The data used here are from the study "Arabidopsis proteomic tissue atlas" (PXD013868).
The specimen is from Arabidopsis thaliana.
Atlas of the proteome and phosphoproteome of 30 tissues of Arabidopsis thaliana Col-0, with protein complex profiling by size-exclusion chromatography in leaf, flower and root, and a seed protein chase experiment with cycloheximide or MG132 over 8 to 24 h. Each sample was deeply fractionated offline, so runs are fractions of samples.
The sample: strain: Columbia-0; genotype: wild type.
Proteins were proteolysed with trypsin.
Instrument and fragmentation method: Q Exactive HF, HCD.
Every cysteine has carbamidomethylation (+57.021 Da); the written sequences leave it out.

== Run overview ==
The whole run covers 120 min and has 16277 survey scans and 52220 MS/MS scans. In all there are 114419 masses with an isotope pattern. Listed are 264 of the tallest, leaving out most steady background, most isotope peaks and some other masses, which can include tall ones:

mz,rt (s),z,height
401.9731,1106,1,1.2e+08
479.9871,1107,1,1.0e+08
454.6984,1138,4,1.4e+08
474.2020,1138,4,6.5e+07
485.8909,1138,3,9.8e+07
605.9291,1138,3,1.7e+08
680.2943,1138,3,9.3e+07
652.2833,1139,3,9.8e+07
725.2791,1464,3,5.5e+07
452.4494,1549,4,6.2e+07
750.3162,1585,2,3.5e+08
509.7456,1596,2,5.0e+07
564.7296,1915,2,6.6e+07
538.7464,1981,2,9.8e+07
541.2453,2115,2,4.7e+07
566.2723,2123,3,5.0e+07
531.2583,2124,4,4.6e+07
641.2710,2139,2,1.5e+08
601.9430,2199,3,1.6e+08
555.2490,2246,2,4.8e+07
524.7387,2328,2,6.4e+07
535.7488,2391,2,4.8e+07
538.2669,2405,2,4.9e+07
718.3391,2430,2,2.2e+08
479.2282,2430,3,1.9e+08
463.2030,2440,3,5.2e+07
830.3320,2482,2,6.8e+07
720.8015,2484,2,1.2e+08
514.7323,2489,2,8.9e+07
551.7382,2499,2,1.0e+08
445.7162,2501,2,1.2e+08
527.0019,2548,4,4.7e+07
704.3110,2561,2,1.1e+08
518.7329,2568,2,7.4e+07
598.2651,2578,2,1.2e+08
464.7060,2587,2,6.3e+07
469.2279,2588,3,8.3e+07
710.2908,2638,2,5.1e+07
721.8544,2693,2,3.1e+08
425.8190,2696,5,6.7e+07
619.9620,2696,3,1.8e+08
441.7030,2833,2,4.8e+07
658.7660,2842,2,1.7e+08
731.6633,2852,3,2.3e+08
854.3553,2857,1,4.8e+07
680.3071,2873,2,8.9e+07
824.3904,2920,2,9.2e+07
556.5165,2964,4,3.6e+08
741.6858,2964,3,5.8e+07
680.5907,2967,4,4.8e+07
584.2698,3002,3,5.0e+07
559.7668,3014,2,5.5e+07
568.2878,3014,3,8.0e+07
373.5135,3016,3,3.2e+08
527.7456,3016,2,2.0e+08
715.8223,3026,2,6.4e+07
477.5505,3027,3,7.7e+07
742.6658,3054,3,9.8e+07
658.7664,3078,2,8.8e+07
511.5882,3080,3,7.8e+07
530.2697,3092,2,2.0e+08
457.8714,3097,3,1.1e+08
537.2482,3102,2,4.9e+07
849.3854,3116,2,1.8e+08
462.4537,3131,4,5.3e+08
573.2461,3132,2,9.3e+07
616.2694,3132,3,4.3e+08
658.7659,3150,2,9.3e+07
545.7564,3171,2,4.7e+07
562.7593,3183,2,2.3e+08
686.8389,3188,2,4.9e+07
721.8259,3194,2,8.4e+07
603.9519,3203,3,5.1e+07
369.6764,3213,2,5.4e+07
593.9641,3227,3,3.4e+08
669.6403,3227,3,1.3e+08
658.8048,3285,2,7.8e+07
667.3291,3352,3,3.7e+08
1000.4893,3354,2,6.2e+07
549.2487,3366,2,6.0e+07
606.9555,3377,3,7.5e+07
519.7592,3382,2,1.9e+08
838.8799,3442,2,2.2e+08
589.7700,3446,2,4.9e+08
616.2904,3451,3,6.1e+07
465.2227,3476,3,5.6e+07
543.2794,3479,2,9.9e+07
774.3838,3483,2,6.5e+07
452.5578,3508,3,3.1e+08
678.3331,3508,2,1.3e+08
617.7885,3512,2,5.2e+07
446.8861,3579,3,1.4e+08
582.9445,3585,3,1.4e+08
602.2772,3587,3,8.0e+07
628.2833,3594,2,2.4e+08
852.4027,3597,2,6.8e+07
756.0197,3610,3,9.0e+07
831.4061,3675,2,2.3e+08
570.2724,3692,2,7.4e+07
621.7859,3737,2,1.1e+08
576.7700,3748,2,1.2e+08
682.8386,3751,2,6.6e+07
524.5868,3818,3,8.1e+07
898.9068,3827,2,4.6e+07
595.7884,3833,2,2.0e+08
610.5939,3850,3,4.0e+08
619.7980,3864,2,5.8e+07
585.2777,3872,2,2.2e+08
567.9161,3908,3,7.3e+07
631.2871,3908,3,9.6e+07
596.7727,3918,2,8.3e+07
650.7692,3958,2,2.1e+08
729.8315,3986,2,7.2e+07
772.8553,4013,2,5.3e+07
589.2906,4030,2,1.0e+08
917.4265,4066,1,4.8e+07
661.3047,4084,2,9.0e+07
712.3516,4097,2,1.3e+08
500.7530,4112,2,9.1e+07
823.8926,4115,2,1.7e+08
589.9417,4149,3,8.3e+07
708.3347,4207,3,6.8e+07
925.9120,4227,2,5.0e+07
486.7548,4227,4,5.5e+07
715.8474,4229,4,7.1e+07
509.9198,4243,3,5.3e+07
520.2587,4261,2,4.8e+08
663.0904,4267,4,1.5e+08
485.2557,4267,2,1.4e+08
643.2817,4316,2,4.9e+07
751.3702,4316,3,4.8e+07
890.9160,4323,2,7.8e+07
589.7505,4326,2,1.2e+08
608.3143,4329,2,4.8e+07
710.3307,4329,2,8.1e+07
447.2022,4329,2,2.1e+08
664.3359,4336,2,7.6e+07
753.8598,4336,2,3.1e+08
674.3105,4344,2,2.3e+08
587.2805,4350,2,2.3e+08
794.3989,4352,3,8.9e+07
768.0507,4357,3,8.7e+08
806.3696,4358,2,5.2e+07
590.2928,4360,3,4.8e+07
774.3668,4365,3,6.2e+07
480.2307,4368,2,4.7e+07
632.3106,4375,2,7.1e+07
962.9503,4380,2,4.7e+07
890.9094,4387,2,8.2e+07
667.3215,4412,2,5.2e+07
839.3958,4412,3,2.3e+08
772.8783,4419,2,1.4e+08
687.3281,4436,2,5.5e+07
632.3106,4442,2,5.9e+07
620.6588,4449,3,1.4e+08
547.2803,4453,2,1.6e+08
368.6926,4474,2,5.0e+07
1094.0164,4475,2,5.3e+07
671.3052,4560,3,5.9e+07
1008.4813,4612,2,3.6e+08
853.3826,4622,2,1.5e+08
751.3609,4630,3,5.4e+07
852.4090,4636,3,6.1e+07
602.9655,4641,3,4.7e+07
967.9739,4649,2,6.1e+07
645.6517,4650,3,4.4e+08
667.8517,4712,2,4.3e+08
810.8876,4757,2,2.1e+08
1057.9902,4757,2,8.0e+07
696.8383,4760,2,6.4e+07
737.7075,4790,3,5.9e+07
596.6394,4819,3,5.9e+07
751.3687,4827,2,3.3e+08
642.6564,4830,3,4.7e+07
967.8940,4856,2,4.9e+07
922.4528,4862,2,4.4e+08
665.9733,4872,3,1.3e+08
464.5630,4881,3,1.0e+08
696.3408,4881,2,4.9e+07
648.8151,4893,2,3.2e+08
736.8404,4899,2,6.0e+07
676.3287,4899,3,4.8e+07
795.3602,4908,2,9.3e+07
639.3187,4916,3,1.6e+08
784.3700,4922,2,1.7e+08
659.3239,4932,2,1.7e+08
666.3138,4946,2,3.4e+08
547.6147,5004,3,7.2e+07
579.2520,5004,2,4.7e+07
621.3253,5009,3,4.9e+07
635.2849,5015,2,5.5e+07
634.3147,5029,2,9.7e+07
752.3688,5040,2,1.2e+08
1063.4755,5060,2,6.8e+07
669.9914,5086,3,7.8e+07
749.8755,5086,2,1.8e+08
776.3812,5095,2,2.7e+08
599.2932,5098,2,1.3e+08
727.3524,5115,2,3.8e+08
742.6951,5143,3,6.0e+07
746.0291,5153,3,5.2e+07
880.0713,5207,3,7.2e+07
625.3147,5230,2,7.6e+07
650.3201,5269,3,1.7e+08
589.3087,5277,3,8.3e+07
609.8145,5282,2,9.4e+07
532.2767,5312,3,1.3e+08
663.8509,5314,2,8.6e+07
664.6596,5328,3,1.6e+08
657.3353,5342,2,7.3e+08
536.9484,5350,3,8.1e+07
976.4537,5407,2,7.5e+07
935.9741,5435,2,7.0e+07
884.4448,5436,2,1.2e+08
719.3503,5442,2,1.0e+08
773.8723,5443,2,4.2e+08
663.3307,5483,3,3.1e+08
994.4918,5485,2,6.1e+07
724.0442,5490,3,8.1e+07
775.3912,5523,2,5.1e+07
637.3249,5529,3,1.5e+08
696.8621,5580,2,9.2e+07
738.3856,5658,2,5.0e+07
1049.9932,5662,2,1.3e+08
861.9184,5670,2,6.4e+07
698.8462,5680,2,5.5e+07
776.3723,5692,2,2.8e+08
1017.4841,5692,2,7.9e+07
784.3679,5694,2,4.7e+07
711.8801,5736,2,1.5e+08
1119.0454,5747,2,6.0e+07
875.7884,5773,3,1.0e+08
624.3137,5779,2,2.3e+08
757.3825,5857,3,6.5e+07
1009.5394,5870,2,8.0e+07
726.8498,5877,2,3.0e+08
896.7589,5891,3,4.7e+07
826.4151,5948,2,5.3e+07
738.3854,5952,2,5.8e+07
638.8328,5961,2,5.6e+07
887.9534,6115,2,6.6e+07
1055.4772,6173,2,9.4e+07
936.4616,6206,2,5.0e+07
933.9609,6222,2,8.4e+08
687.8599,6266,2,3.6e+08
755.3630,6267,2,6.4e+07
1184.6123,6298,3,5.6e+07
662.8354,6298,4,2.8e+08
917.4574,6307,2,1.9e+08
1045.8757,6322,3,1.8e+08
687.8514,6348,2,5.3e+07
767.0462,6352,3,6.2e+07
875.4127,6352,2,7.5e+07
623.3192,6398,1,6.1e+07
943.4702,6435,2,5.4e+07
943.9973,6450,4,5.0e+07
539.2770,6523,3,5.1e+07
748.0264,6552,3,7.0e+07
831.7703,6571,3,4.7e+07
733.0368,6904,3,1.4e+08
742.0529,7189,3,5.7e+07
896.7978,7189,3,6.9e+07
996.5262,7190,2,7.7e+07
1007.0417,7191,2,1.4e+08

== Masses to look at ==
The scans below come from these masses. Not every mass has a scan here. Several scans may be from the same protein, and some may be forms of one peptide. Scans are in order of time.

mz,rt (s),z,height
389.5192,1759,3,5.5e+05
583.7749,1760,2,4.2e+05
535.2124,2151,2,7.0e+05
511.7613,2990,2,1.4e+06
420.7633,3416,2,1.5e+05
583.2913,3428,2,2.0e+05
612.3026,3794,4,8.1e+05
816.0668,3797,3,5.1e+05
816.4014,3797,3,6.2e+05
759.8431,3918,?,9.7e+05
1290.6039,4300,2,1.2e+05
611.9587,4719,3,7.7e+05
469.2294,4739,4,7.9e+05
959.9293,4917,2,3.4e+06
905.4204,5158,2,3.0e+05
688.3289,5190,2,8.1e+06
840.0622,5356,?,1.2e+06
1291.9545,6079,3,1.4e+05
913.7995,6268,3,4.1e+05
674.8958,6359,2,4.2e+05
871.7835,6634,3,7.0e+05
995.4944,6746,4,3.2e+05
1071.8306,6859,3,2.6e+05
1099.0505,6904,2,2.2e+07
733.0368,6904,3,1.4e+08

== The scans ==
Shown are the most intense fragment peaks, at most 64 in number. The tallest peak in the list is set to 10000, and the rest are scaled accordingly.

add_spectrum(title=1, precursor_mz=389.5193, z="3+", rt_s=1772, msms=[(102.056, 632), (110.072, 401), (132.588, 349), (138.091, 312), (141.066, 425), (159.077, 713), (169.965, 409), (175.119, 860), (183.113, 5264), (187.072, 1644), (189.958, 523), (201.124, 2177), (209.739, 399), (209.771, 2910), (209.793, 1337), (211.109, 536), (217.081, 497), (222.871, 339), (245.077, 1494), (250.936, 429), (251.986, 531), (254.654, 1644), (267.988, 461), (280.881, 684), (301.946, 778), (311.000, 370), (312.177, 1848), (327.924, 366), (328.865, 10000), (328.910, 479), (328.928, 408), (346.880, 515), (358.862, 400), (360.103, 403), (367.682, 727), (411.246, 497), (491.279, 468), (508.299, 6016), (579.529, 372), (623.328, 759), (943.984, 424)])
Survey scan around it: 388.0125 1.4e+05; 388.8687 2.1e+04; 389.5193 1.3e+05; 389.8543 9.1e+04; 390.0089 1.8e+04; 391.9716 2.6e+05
Assignments: y1 175.119, y2 312.177, y3 411.246, y4 508.299, y4++ 254.654, y5 623.328, y6-H2O++ 367.682, b2-H2O 211.109, a1 102.056, a2 201.124, DED internal 360.103, imm H 110.072
Leading candidate: EVADEDPVHR (prob. 99%)
Protein: UBP1-associated protein 2A (UBA2A, Q9LES2)

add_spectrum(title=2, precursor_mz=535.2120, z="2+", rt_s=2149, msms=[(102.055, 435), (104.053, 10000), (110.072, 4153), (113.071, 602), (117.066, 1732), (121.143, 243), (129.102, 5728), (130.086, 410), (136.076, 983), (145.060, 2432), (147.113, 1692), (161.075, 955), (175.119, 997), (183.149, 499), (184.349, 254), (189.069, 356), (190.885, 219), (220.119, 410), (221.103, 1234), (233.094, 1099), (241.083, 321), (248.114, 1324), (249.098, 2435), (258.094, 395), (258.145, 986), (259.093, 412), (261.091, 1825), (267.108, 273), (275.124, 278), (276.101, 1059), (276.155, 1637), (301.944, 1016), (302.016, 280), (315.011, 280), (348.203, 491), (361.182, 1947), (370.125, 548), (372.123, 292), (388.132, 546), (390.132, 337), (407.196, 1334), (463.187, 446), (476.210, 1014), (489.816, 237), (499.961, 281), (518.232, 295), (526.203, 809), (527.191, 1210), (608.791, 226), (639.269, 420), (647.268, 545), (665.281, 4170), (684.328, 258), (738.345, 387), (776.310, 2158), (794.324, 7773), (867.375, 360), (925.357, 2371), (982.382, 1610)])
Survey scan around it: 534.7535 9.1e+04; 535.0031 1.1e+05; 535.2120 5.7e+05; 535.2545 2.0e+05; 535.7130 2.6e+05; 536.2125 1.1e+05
Assignments: y1 147.113, y2 276.155, y3 407.196, y5 665.281, y6 794.324, y7 925.357, y7++ 463.187, y8 982.382, b2 145.060, b3 276.101, y1-H2O 129.102, y1-NH3 130.086, y2-H2O 258.145, y4-H2O 518.232, y5-H2O 647.268, y6-H2O 776.310, b3-H2O 258.094, a2 117.066, p-H2O++ 526.203, GM-CO internal 161.075, GM internal 189.069, ME-CO internal 233.094, EE-H2O internal 241.083, EE internal 259.093, ME internal 261.091, EEE-H2O internal 370.125, MEE-H2O internal 372.123, EEE internal 388.132, MEE internal 390.132, imm E 102.055, imm M 104.053
Leading candidate: SGMEEEMEK (prob. 99%)
Protein: Pre-mRNA-splicing factor ATP-dependent RNA helicase DEAH7 (CUV, F4K2E9)

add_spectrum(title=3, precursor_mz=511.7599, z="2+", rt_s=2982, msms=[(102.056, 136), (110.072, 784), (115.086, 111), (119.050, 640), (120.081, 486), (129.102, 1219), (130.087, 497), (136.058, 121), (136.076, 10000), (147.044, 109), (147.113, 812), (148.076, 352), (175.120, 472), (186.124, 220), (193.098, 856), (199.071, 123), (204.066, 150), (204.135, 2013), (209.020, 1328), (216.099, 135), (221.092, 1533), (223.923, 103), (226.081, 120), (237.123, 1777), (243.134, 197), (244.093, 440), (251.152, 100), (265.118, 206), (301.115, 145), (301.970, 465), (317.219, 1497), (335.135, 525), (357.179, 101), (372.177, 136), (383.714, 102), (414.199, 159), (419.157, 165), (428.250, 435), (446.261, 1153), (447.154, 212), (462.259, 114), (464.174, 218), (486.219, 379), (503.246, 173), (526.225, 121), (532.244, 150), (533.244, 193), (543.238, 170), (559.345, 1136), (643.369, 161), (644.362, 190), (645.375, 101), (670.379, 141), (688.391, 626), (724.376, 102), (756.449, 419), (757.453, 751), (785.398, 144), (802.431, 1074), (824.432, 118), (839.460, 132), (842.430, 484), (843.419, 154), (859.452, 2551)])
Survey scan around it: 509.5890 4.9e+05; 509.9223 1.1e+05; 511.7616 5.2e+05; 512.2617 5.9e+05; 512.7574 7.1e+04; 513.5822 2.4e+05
Assignments: y1 147.113, y2 204.135, y3 317.219, y4 446.261, y5 559.345, y6 688.391, y7 802.431, y8 859.452, b2 221.092, b3 335.135, b4 464.174, y1-H2O 129.102, y1-NH3 130.087, y2-H2O 186.124, y4-H2O 428.250, y6-H2O 670.379, y7-NH3 785.398, y8-NH3 842.430, b4-NH3 447.154, a2 193.098, p-NH3++ 503.246, NE-CO internal 216.099, NE-H2O internal 226.081, EI internal 243.134, NE internal 244.093, GNE internal 301.115, NEI internal 357.179, EIE internal 372.177, GNEI internal 414.199, NEIE internal 486.219, imm E 102.056, imm Y 136.076
Leading candidate: YGNEIEIGK (prob. 99%)
Protein: Aldo-keto reductase family 4 member C11 (AKR4C11, Q9M338)

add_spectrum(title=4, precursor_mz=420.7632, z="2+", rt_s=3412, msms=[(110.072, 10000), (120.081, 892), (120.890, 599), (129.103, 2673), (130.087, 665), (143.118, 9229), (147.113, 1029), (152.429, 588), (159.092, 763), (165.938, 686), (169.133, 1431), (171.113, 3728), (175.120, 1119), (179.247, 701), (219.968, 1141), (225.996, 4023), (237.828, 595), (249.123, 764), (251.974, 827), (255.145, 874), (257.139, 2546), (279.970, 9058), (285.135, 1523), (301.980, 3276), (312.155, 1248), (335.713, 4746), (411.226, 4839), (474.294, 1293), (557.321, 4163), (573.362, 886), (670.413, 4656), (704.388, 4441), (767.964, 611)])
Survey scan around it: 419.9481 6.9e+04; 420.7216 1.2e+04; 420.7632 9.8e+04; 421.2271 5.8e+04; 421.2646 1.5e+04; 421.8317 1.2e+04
Assignments: y1 147.113, y4 474.294, y5 573.362, y6 670.413, y6++ 335.713, b2 171.113, y1-H2O 129.103, y1-NH3 130.087, a2 143.118, PVD internal 312.155, VPVD internal 411.226
Leading candidate: AVPVDVIK (prob. 80%)
Protein: 12S seed storage protein CRD (CRD, Q9ZWA9), if the peptide is right

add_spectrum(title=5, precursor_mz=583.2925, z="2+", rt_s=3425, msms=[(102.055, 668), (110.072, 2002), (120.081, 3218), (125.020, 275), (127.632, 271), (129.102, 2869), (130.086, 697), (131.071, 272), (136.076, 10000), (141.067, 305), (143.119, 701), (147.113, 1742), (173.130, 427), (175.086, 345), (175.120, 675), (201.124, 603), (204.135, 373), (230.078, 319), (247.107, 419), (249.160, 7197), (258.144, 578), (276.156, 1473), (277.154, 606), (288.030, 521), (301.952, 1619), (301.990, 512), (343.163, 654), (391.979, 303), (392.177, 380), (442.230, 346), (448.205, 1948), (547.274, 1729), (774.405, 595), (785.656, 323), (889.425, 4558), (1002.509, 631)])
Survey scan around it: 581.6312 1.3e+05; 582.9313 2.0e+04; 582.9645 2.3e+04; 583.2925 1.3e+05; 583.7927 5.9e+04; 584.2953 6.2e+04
Assignments: y1 147.113, y2 276.156, y4 448.205, y5 547.274, y7 774.405, y8 889.425, y9 1002.509, b2 277.154, b3 392.177, y1-H2O 129.102, y1-NH3 130.086, y2-H2O 258.144, a2 249.160, DN internal 230.078, IDN internal 343.163, DNLV internal 442.230, imm E 102.055, imm Y 136.076
Leading candidate: YIDNLVGDEK (prob. 99%)
Protein: Alpha/beta-Hydrolases superfamily protein (MAB16.20, F4K2Y3)

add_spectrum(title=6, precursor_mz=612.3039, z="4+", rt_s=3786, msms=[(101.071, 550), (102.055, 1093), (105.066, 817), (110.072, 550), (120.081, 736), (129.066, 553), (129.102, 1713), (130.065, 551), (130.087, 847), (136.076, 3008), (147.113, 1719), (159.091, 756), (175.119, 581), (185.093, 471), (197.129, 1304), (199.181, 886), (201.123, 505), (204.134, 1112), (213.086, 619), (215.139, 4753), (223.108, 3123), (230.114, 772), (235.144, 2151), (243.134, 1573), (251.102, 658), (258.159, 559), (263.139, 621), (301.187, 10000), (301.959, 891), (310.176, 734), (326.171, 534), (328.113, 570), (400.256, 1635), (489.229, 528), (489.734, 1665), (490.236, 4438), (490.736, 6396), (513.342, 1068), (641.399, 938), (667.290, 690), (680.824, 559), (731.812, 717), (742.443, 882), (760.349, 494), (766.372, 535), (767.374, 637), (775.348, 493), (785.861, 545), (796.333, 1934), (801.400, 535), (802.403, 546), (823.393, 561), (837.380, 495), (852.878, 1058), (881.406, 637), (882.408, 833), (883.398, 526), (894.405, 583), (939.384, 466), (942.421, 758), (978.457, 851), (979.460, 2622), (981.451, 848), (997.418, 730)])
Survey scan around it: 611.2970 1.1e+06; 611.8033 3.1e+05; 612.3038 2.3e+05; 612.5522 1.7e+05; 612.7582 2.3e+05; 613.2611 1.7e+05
Assignments: y1 147.113, y2 204.134, y3 301.187, y4 400.256, y5 513.342, y6 641.399, y7 742.443, b7 775.348, b12++ 667.290, b13++ 731.812, b14++ 796.333, b15++ 852.878, y1-H2O 129.102, y1-NH3 130.087, imm Q 101.071, imm E 102.055
Leading candidate: VSEKDSEKGEEDEELTQLVPGK (prob. 99%)
Protein: GDP-fucose transporter 1 (GFT1, Q84L08)

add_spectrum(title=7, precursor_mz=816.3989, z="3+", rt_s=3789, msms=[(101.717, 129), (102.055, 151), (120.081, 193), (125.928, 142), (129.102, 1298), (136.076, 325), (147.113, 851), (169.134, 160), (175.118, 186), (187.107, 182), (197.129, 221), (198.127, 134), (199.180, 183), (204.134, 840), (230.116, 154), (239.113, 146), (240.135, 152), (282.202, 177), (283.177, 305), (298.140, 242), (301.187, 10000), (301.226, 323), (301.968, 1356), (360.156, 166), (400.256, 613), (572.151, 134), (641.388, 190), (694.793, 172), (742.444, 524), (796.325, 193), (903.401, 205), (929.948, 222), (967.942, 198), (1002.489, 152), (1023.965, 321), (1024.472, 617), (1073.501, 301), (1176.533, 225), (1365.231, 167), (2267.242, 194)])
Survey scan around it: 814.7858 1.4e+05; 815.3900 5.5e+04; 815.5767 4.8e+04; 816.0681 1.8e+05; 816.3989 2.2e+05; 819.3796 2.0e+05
Assignments: y1 147.113, y2 204.134, y3 301.187, y4 400.256, y6 641.388, y7 742.444, b2 187.107, b14++ 796.325, b16++ 903.401, b18++ 1023.965, b19++ 1073.501, y1-H2O 129.102, y3-H2O 283.177, b3-H2O 298.140, VP-CO internal 169.134, VP internal 197.129, imm E 102.055, b18++ isotope 1024.472
Leading candidate: VSEKDSEKGEEDEELTQLVPGK at M+1 (prob. 90%)
Protein: GDP-fucose transporter 1 (GFT1, Q84L08)

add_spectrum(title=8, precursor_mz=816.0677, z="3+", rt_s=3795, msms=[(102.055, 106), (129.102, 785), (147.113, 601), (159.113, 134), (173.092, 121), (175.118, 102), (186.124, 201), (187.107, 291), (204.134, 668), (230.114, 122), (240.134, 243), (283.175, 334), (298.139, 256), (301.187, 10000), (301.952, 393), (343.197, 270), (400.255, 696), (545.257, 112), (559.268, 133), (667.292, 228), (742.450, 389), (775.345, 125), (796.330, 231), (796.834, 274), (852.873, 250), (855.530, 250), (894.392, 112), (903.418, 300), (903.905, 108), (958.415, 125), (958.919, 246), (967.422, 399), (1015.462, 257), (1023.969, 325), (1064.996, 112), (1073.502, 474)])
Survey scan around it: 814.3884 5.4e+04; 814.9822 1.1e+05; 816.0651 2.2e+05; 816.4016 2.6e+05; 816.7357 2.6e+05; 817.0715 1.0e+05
Same neutral mass as scan 6, at another charge and at about the same time. The peaks in common include scan 6's b12++, b14++, b15++, y1, y2, y3, y4 and y7.
Assignments: y1 147.113, y2 204.134, y3 301.187, y4 400.255, y7 742.450, y8 855.530, b2 187.107, b5 559.268, b7 775.345, b10++ 545.257, b12++ 667.292, b14++ 796.330, b15++ 852.873, b17++ 967.422, b18++ 1023.969, b19++ 1073.502, y1-H2O 129.102, y2-H2O 186.124, y3-H2O 283.175, b3-H2O 298.139, b16-H2O++ 894.392, b17-H2O++ 958.415, b17-NH3++ 958.919, b18-NH3++ 1015.462, b19-NH3++ 1064.996, a2 159.113, TQ internal 230.114, LTQ internal 343.197, imm E 102.055, b14++ isotope 796.834
Leading candidate: VSEKDSEKGEEDEELTQLVPGK (prob. 99%)
Protein: GDP-fucose transporter 1 (GFT1, Q84L08)

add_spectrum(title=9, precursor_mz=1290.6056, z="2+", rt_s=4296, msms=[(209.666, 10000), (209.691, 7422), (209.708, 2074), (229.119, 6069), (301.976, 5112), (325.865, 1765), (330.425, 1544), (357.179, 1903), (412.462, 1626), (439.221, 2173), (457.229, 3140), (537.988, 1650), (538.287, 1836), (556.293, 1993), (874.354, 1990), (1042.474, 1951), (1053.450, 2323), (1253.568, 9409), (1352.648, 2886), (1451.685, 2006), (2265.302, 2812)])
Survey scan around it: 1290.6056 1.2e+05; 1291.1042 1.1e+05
Assignments: y9 1053.450, y11 1253.568, y12 1352.648, y13 1451.685, b2 229.119, b4 457.229, b5 556.293, b9 1042.474, b4-H2O 439.221, b5-H2O 538.287, EVQ internal 357.179
Leading candidate: EVVEVQDDQSVVSLM[Oxidation]SNDSDLQK (prob. 90%)
Protein: Protein NRT1/ PTR FAMILY 7.1 (NPF7.1, Q3E9B5)

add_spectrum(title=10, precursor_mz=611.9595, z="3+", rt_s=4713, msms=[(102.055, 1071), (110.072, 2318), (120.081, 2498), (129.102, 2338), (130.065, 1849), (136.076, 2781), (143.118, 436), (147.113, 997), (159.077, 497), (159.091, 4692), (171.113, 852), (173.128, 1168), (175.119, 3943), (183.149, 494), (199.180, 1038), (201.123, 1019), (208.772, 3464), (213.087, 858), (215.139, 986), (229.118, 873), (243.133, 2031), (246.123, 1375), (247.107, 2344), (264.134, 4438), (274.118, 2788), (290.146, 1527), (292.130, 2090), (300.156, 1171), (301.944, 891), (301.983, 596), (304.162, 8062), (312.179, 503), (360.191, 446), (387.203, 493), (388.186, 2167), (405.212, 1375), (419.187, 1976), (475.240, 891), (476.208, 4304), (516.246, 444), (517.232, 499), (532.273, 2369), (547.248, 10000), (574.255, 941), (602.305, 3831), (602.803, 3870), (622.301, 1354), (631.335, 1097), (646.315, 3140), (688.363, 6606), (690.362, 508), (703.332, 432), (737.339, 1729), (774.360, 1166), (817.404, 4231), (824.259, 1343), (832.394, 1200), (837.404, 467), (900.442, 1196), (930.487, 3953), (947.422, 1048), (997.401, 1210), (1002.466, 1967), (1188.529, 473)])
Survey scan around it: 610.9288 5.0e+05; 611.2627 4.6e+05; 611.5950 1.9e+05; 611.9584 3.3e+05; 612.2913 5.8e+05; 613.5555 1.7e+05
Assignments: y1 175.119, y2 290.146, y3 419.187, y4 476.208, y5 547.248, y6 646.315, y7 832.394, y8 947.422, b5 517.232, b7 703.332, b8 774.360, b10 1002.466, ALD internal 300.156, imm E 102.055, imm W 159.091
Leading candidate: TKDN[Deamidated]GSVALDWVAGEDR (prob. 85%)
Protein: Putative LEA protein (Q8LAW4)

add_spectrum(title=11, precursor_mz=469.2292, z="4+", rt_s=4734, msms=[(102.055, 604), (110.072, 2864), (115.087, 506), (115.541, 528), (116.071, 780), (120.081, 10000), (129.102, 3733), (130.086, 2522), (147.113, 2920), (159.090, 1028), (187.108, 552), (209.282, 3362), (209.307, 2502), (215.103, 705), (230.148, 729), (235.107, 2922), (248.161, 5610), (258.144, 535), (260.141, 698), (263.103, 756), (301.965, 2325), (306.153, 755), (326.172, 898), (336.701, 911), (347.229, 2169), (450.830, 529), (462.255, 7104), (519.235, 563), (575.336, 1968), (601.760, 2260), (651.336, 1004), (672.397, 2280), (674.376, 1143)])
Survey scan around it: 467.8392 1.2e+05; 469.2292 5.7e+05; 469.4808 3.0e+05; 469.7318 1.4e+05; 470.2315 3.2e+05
Assignments: y1 147.113, y2 248.161, y3 347.229, y4 462.255, y5 575.336, y6 672.397, y6++ 336.701, b3 306.153, b10++ 601.760, y1-H2O 129.102, y1-NH3 130.086, y2-H2O 230.148, y2-NH3++ 116.071, DV-CO internal 187.108, DV internal 215.103, FD-CO internal 235.107, FD internal 263.103, DPL internal 326.172, imm E 102.055, imm H 110.072, imm F 120.081
Leading candidate: PAHEDKFDFDPLDVTK (prob. 90%)
Protein: Catalase-1 (CAT1, Q96528)

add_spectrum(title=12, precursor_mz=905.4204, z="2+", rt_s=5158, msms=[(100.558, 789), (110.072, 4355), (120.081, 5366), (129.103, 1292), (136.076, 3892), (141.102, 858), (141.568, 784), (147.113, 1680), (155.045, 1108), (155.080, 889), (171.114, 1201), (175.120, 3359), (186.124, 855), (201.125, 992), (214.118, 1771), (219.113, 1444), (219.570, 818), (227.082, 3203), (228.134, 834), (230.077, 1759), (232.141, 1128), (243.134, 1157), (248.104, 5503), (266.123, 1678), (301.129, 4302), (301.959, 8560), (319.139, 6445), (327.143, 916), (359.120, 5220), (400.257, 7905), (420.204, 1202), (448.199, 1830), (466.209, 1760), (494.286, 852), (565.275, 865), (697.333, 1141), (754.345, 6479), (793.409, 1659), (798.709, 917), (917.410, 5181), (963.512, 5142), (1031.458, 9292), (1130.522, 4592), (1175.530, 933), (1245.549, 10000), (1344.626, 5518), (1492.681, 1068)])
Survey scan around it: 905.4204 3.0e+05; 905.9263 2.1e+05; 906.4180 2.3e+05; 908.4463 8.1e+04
Assignments: y1 175.120, y2 232.141, y7 697.333, y8 754.345, y9 917.410, y10 1031.458, y11 1130.522, y12 1245.549, y13 1344.626, b2 248.104, b3 319.139, b4 466.209, b5 565.275, b3-H2O 301.129, b4-H2O 448.199, VN-CO internal 186.124, VN internal 214.118, AF internal 219.113, imm F 120.081, imm Y 136.076
Leading candidate: GW[Trp->Kynurenin]AFVDVNYGGSTGYGR (prob. 90%)
Protein: Alpha/beta-Hydrolases superfamily protein (MAB16.20, F4K2Y3)

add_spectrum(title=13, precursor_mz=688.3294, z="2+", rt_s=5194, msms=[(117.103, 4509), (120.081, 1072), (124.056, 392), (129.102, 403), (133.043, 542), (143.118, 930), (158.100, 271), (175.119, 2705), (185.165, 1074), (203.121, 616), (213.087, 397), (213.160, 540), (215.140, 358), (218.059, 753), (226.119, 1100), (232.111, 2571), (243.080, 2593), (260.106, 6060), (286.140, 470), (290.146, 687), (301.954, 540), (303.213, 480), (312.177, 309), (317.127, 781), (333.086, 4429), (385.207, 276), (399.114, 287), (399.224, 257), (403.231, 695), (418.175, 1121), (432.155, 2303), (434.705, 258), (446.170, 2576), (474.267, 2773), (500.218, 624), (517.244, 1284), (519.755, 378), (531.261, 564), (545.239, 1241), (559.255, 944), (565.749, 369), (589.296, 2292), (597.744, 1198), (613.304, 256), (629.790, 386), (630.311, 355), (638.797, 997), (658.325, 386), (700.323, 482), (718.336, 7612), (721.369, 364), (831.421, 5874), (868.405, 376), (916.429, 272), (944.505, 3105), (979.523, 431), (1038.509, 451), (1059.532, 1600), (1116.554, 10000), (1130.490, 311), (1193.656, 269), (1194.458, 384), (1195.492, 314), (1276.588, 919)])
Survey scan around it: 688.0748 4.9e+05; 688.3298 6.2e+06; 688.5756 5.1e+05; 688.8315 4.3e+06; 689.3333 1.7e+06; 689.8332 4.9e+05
Assignments: y1 175.119, y2 290.146, y3 403.231, y4 474.267, y5 589.296, y6 718.336, y7 831.421, y8 944.505, y9 1059.532, y10 1116.554, y11 1276.588, y11++ 638.797, b2 260.106, b3 317.127, b4 432.155, b5 545.239, b6 658.325, y6-H2O 700.323, y11-H2O++ 629.790, a2 232.111, a5 517.244, CG internal 218.059, GDL internal 286.140, CGD internal 333.086, GDLI internal 399.224, CGDL internal 446.170, imm C(cam) 133.043
Leading candidate: VCGDLIEDALDR (prob. 99%)
Protein: Pectinesterase 1 (PME1, Q43867)

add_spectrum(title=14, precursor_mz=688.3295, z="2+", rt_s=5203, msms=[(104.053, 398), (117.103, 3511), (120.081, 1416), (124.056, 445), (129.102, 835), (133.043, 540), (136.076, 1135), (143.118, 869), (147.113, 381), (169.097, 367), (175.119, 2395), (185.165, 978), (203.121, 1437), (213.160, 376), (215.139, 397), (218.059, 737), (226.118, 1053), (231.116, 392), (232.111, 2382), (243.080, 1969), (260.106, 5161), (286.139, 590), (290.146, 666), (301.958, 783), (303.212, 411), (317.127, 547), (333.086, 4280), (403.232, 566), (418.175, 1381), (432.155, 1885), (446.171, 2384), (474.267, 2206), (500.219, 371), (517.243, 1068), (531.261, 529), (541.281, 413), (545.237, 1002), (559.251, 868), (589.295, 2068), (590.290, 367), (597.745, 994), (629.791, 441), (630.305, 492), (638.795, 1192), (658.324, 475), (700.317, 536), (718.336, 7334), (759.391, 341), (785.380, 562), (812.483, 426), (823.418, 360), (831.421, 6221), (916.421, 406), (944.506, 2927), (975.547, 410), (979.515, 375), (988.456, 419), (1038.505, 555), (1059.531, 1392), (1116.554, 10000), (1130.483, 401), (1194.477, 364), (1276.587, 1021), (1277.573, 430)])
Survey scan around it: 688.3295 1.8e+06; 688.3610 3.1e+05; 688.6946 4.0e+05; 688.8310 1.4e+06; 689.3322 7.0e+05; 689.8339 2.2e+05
Same precursor as scan 13 and at about the same time. Shared peaks include that scan's y5, y6, y7, y8, y9, y10, y11 and y11++.
Assignments: y1 175.119, y2 290.146, y3 403.232, y4 474.267, y5 589.295, y6 718.336, y7 831.421, y8 944.506, y9 1059.531, y10 1116.554, y11 1276.587, y11++ 638.795, b2 260.106, b3 317.127, b4 432.155, b5 545.237, b6 658.324, y11-H2O++ 629.791, a2 232.111, a5 517.243, CG internal 218.059, GDL internal 286.139, CGD internal 333.086, CGDL internal 446.171, imm C(cam) 133.043
Leading candidate: VCGDLIEDALDR (prob. 99%)
Protein: Pectinesterase 1 (PME1, Q43867)

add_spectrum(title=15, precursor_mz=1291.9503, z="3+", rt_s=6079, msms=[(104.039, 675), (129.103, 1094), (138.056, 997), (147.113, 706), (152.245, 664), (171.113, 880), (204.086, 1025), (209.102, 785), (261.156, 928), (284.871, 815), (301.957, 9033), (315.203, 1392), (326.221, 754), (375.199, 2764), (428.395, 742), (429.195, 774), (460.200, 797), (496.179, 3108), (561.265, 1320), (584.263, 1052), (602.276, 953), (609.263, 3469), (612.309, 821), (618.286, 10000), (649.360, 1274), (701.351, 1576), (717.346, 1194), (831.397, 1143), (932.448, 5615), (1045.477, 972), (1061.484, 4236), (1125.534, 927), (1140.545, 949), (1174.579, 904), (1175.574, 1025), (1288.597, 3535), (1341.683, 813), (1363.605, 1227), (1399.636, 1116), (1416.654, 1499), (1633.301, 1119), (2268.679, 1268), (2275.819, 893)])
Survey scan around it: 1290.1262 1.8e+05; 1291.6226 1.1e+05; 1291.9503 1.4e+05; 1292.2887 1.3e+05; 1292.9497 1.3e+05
Assignments: y1 147.113, y2 261.156, y3 375.199, y5 561.265, y6 618.286, y7 717.346, y8 831.397, y9 932.448, y10 1061.484, y11 1174.579, y12 1288.597, y13 1416.654, y20++ 1045.477, b2 171.113, b5 460.200, b7 602.276, b8 701.351, y1-H2O 129.103, y13-NH3 1399.636, b7-H2O 584.263, b12-H2O 1125.534, LDEA internal 429.195, y11 isotope 1175.574
Leading candidate: GLSDSAAVNNTLVNLDEASGGETEIQNLETNVGGENNK (prob. 90%)
Protein: PB1 domain-containing protein (At3g18230, A0A654F9N1)

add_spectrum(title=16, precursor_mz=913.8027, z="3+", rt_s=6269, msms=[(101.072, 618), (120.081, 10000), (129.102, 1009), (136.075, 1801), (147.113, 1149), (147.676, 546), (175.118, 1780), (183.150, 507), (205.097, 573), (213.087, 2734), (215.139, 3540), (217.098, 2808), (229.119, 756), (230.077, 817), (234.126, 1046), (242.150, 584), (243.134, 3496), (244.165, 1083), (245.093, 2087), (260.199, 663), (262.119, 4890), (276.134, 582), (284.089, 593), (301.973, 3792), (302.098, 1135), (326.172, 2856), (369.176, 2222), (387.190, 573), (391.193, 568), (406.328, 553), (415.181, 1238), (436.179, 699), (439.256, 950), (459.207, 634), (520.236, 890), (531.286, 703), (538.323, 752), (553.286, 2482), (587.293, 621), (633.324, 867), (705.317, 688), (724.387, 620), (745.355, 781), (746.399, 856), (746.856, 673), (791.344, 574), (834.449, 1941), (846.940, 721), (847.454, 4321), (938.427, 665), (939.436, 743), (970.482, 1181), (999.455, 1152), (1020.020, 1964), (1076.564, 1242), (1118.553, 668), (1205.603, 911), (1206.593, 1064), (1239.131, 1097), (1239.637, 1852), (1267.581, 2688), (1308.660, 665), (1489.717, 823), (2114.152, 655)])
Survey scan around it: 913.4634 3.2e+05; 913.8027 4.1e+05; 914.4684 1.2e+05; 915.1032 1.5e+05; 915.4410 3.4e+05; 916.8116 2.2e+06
Assignments: y1 147.113, y2 260.199, y9++ 531.286, y10 1118.553, y11 1205.603, y18++ 970.482, y19++ 1020.020, y20++ 1076.564, y23++ 1239.131, b2 262.119, b5 587.293, y1-H2O 129.102, b2-NH3 245.093, a2 234.126, PDI internal 326.172, PDII internal 439.256, PDIIV internal 538.323, imm F 120.081, y23++ isotope 1239.637
Leading candidate: FNPDIIVLCHGGPISGPEEAEFVLK at M+1 (prob. 90%)
Protein: AT5G66420 protein (At5g66420, Q9FJZ7)

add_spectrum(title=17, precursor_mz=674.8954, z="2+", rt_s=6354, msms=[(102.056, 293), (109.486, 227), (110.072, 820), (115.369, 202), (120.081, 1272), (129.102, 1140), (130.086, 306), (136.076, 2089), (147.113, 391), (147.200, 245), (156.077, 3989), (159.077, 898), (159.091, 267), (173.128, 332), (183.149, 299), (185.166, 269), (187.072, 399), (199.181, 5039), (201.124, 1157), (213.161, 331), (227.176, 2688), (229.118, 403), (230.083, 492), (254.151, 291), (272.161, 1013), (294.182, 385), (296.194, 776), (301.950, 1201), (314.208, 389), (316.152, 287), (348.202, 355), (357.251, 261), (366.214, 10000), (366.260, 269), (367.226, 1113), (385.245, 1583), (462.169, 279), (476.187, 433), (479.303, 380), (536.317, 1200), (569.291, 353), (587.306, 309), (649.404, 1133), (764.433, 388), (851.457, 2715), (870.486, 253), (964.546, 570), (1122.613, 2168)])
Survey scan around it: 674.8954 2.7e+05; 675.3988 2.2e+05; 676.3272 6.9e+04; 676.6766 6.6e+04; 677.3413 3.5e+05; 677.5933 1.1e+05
Assignments: y1 156.077, y3 366.214, y4 479.303, y5 536.317, y6 649.404, y7 764.433, y8 851.457, y9 964.546, y11 1122.613, b2 227.176, b3 314.208, b4 385.245, b9 870.486, y3-H2O 348.202, b3-H2O 296.194, a2 199.181, a4 357.251, SA internal 159.077, LS-CO internal 173.128, LS internal 201.124, DL internal 229.118, LSA-H2O internal 254.151, LSA internal 272.161, LSD internal 316.152, imm H 110.072
Leading candidate: ILSALSDLGIPIH (prob. 99%)
Protein: Pectinesterase 1 (PME1, Q43867)

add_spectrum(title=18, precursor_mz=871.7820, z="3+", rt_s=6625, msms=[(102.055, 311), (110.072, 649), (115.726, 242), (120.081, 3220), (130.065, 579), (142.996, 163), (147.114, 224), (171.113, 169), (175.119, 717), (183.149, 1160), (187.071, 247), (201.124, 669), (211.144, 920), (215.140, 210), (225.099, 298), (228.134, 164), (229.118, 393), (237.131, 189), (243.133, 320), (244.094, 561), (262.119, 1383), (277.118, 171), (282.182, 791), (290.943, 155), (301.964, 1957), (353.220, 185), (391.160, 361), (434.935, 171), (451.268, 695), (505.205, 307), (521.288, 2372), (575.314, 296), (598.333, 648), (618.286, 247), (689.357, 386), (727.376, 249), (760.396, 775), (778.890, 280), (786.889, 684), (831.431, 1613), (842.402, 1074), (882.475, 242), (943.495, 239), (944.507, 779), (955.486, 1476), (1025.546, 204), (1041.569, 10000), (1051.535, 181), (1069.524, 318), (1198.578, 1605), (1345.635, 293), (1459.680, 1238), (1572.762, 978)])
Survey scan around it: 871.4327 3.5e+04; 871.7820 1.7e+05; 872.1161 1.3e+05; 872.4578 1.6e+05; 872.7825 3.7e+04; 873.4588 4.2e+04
Assignments: y1 175.119, y5 575.314, y6 689.357, y7 760.396, y8 831.431, y9 944.507, y10 1041.569, y10++ 521.288, b2 225.099, b4 451.268, b5 598.333, b6 727.376, b7 842.402, b8 955.486, b10 1069.524, b11 1198.578, b12 1345.635, b13 1459.680, b14 1572.762, b14++ 786.889, IG internal 171.113, IP-CO internal 183.149, GE internal 187.071, SL internal 201.124, IP internal 211.144, NI internal 228.134, DI internal 229.118, GGE internal 244.094, FN internal 262.119, FE internal 277.118, PLA internal 282.182, PLAA internal 353.220, EFN internal 391.160, imm E 102.055, imm H 110.072, imm F 120.081
Leading candidate: HSLLFEDIGGEFNIPLAANAETVR (prob. 99%)
Protein: Putative LEA protein (Q8LAW4)

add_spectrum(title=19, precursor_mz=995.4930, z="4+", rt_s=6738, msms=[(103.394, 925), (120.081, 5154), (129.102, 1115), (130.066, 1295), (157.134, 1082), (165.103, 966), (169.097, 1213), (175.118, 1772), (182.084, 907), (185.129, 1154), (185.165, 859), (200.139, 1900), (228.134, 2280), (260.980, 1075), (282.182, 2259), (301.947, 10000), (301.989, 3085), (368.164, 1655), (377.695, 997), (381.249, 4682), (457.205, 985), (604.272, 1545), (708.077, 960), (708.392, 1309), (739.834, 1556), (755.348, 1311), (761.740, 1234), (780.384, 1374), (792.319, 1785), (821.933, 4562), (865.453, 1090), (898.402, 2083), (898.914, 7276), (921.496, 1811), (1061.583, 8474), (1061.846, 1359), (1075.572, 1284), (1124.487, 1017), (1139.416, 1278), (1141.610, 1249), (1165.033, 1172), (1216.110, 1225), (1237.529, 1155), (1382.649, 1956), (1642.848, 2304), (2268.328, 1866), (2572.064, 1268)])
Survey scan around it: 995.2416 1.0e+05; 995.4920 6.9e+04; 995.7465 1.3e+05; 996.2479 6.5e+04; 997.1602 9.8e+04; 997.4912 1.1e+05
Assignments: y1 175.118, y9 1075.572, y14 1642.848, y14++ 821.933, y19++ 1061.583, y20++ 1141.610, b2 228.134, b4 457.205, b5 604.272, b10 1237.529, a2 200.139, PAL internal 282.182, PALV internal 381.249, imm F 120.081
Leading candidate: NIDNFFNENEQIAFCPALVVPGIHYSDDKLLQTR at M+1 (prob. 85%)
Protein: Catalase-1 (CAT1, Q96528)

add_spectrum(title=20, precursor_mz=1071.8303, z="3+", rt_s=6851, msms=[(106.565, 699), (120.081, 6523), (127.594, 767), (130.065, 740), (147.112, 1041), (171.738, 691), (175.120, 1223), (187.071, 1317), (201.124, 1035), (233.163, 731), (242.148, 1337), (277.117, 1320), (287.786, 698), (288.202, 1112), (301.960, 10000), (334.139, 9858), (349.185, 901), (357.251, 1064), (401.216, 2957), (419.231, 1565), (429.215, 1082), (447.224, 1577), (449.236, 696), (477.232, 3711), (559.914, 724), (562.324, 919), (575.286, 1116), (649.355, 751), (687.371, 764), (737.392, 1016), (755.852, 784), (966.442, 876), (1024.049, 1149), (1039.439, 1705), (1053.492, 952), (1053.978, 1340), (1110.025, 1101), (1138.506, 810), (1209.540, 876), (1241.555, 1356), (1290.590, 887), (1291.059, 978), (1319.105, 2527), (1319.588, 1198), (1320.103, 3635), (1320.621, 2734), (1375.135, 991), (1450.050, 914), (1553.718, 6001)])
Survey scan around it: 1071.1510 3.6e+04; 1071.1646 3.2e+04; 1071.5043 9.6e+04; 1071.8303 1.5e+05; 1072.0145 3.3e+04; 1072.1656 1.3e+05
Assignments: y1 175.120, y3 349.185, y10 1039.439, y11 1138.506, y20++ 1053.492, y21++ 1110.025, y24++ 1290.590, y25++ 1319.105, b2 187.071, b3 334.139, b4 447.224, b5 575.286, b4-H2O 429.215, a4 419.231, imm F 120.081
Leading candidate: EGFIQGVM[Oxidation]DITTTEVADHLVGGVMACDSSR at M+2 (prob. 90%)
Protein: AT5G66420 protein (At5g66420, Q9FJZ7)

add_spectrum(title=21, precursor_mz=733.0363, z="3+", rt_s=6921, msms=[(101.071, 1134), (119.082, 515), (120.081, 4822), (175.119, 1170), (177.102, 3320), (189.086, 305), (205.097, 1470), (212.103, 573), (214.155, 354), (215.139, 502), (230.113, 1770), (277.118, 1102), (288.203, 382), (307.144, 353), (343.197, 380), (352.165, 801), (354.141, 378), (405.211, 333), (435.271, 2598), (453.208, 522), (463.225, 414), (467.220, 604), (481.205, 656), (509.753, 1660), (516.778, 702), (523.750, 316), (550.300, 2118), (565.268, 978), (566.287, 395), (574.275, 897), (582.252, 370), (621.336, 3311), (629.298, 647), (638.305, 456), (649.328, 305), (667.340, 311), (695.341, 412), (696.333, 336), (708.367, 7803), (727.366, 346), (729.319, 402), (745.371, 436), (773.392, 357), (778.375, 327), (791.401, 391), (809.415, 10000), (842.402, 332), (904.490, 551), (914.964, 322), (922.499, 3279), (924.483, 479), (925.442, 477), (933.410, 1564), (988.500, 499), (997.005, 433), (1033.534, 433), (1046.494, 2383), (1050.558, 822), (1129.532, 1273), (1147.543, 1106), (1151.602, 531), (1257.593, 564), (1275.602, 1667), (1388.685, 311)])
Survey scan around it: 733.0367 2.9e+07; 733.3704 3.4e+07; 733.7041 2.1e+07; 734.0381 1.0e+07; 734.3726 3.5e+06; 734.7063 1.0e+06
Assignments: y1 175.119, y2 288.203, y3 435.271, y4 550.300, y5 621.336, y6 708.367, y7 809.415, y7++ 405.211, y8 922.499, y9 1050.558, y10 1151.602, y17++ 997.005, b2 205.097, b3 352.165, b4 481.205, b8 933.410, b9 1046.494, b9++ 523.750, b10 1147.543, b10++ 574.275, b11 1275.602, b11++ 638.305, b12 1388.685, b13++ 745.371, y7-H2O 791.401, y8-H2O 904.490, y9-NH3 1033.534, y9-H2O++ 516.778, y16-NH3++ 914.964, y17-NH3++ 988.500, b10-H2O 1129.532, b10-H2O++ 565.268, b11-H2O 1257.593, b11-H2O++ 629.298, a2 177.102, p-NH3+++ 727.366, TS internal 189.086, TQ-H2O internal 212.103, IT internal 215.139, TQ internal 230.113, FE internal 277.118, ITQ internal 343.197, THD internal 354.141, VTHD internal 453.208, imm Q 101.071, imm F 120.081
Leading candidate: GFFEVTHDITQLTSADFLR (prob. 99%)
Protein: Catalase-1 (CAT1, Q96528)

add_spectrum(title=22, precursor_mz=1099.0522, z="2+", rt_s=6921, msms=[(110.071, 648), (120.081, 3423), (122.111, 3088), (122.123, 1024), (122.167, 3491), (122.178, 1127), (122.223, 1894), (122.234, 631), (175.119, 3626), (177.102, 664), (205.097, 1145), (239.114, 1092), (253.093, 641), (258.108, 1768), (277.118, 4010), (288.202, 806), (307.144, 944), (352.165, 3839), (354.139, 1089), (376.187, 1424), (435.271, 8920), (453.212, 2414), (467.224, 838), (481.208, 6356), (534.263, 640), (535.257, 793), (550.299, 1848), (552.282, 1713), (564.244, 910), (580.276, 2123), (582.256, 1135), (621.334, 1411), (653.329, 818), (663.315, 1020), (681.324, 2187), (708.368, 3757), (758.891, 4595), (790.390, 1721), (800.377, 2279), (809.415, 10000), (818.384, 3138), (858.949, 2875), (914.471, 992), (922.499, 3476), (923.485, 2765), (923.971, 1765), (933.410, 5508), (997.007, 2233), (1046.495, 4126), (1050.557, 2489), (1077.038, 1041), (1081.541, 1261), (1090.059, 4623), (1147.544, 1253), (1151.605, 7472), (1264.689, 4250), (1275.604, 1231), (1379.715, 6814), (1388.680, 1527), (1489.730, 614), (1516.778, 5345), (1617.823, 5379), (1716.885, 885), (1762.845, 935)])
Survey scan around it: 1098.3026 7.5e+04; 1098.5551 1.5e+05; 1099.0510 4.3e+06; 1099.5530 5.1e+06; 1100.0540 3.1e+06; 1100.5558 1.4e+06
The same neutral mass as scan 21, at another charge and at about the same time. Shared peaks include that scan's y4, y5, y6, y7, y8, y9, y10 and y17++.
Assignments: y1 175.119, y2 288.202, y3 435.271, y4 550.299, y5 621.334, y6 708.368, y7 809.415, y8 922.499, y9 1050.557, y10 1151.605, y11 1264.689, y12 1379.715, y13 1516.778, y13++ 758.891, y14 1617.823, y15 1716.885, y15++ 858.949, y17++ 997.007, b2 205.097, b3 352.165, b4 481.208, b5 580.276, b6 681.324, b7 818.384, b8 933.410, b9 1046.495, b10 1147.544, b11 1275.604, b12 1388.680, b13 1489.730, y16-H2O++ 914.471, b6-H2O 663.315, b7-H2O 800.377, a2 177.102, a4 453.212, a5 552.282, a6 653.329, a7 790.390, TH internal 239.114, HD internal 253.093, FE internal 277.118, THD internal 354.139, FEV internal 376.187, EVTH internal 467.224, imm H 110.071, imm F 120.081
Leading candidate: GFFEVTHDITQLTSADFLR (prob. 99%)
Protein: Catalase-1 (CAT1, Q96528)

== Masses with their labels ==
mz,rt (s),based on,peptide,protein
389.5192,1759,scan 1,EVADEDPVHR,UBA2A
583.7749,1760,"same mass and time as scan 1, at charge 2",EVADEDPVHR,UBA2A
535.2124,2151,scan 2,SGMEEEMEK,CUV
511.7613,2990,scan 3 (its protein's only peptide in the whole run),YGNEIEIGK,AKR4C11 (rests on one peptide)
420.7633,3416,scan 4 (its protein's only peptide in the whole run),AVPVDVIK (uncertain),"CRD, if the peptide is right (rests on one peptide)"
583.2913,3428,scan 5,YIDNLVGDEK,MAB16.20
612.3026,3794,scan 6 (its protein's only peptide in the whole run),VSEKDSEKGEEDEELTQLVPGK,GFT1 (rests on one peptide)
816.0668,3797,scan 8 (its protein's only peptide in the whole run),VSEKDSEKGEEDEELTQLVPGK,GFT1 (rests on one peptide)
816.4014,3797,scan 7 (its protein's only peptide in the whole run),VSEKDSEKGEEDEELTQLVPGK at M+1,GFT1 (rests on one peptide)
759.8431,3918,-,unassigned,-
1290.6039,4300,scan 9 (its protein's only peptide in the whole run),EVVEVQDDQSVVSLM[Oxidation]SNDSDLQK,NPF7.1 (rests on one peptide)
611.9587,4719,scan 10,TKDN[Deamidated]GSVALDWVAGEDR,Putative LEA protein (Q8LAW4)
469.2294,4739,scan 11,PAHEDKFDFDPLDVTK,CAT1
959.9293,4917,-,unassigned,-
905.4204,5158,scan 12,GW[Trp->Kynurenin]AFVDVNYGGSTGYGR,MAB16.20
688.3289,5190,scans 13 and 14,VCGDLIEDALDR,PME1
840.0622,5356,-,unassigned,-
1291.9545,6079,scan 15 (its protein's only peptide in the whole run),GLSDSAAVNNTLVNLDEASGGETEIQNLETNVGGENNK,PB1 domain-containing protein (A0A654F9N1) (rests on one peptide)
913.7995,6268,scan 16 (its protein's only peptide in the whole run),FNPDIIVLCHGGPISGPEEAEFVLK at M+1,AT5G66420 protein (Q9FJZ7) (rests on one peptide)
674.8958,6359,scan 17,ILSALSDLGIPIH,PME1
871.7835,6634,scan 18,HSLLFEDIGGEFNIPLAANAETVR,Putative LEA protein (Q8LAW4)
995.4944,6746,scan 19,NIDNFFNENEQIAFCPALVVPGIHYSDDKLLQTR at M+1,CAT1
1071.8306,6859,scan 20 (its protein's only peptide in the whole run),EGFIQGVM[Oxidation]DITTTEVADHLVGGVMACDSSR at M+2,AT5G66420 protein (Q9FJZ7) (rests on one peptide)
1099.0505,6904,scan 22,GFFEVTHDITQLTSADFLR,CAT1
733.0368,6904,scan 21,GFFEVTHDITQLTSADFLR,CAT1

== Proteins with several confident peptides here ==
- Scans 5 and 12: 2 peptides of Alpha/beta-Hydrolases superfamily protein (MAB16.20, F4K2Y3). These scans cover residues 521-537 and 621-630 of its 730 residues.
- Scans 10 and 18: 2 peptides of Putative LEA protein (Q8LAW4). These scans cover residues 100-116 and 264-287 of its 408 residues.
- Scans 11, 19, 21 and 22: 3 peptides of Catalase-1 (CAT1, Q96528). These scans cover residues 73-91, 276-291 and 311-344 of its 492 residues.
- Scans 13, 14 and 17: 2 peptides of Pectinesterase 1 (PME1, Q43867). These scans cover residues 141-152 and 235-247 of its 586 residues.
- Scans 16 and 20: 2 peptides of AT5G66420 protein (At5g66420, Q9FJZ7). These scans cover residues 260-289 and 693-717 of its 754 residues.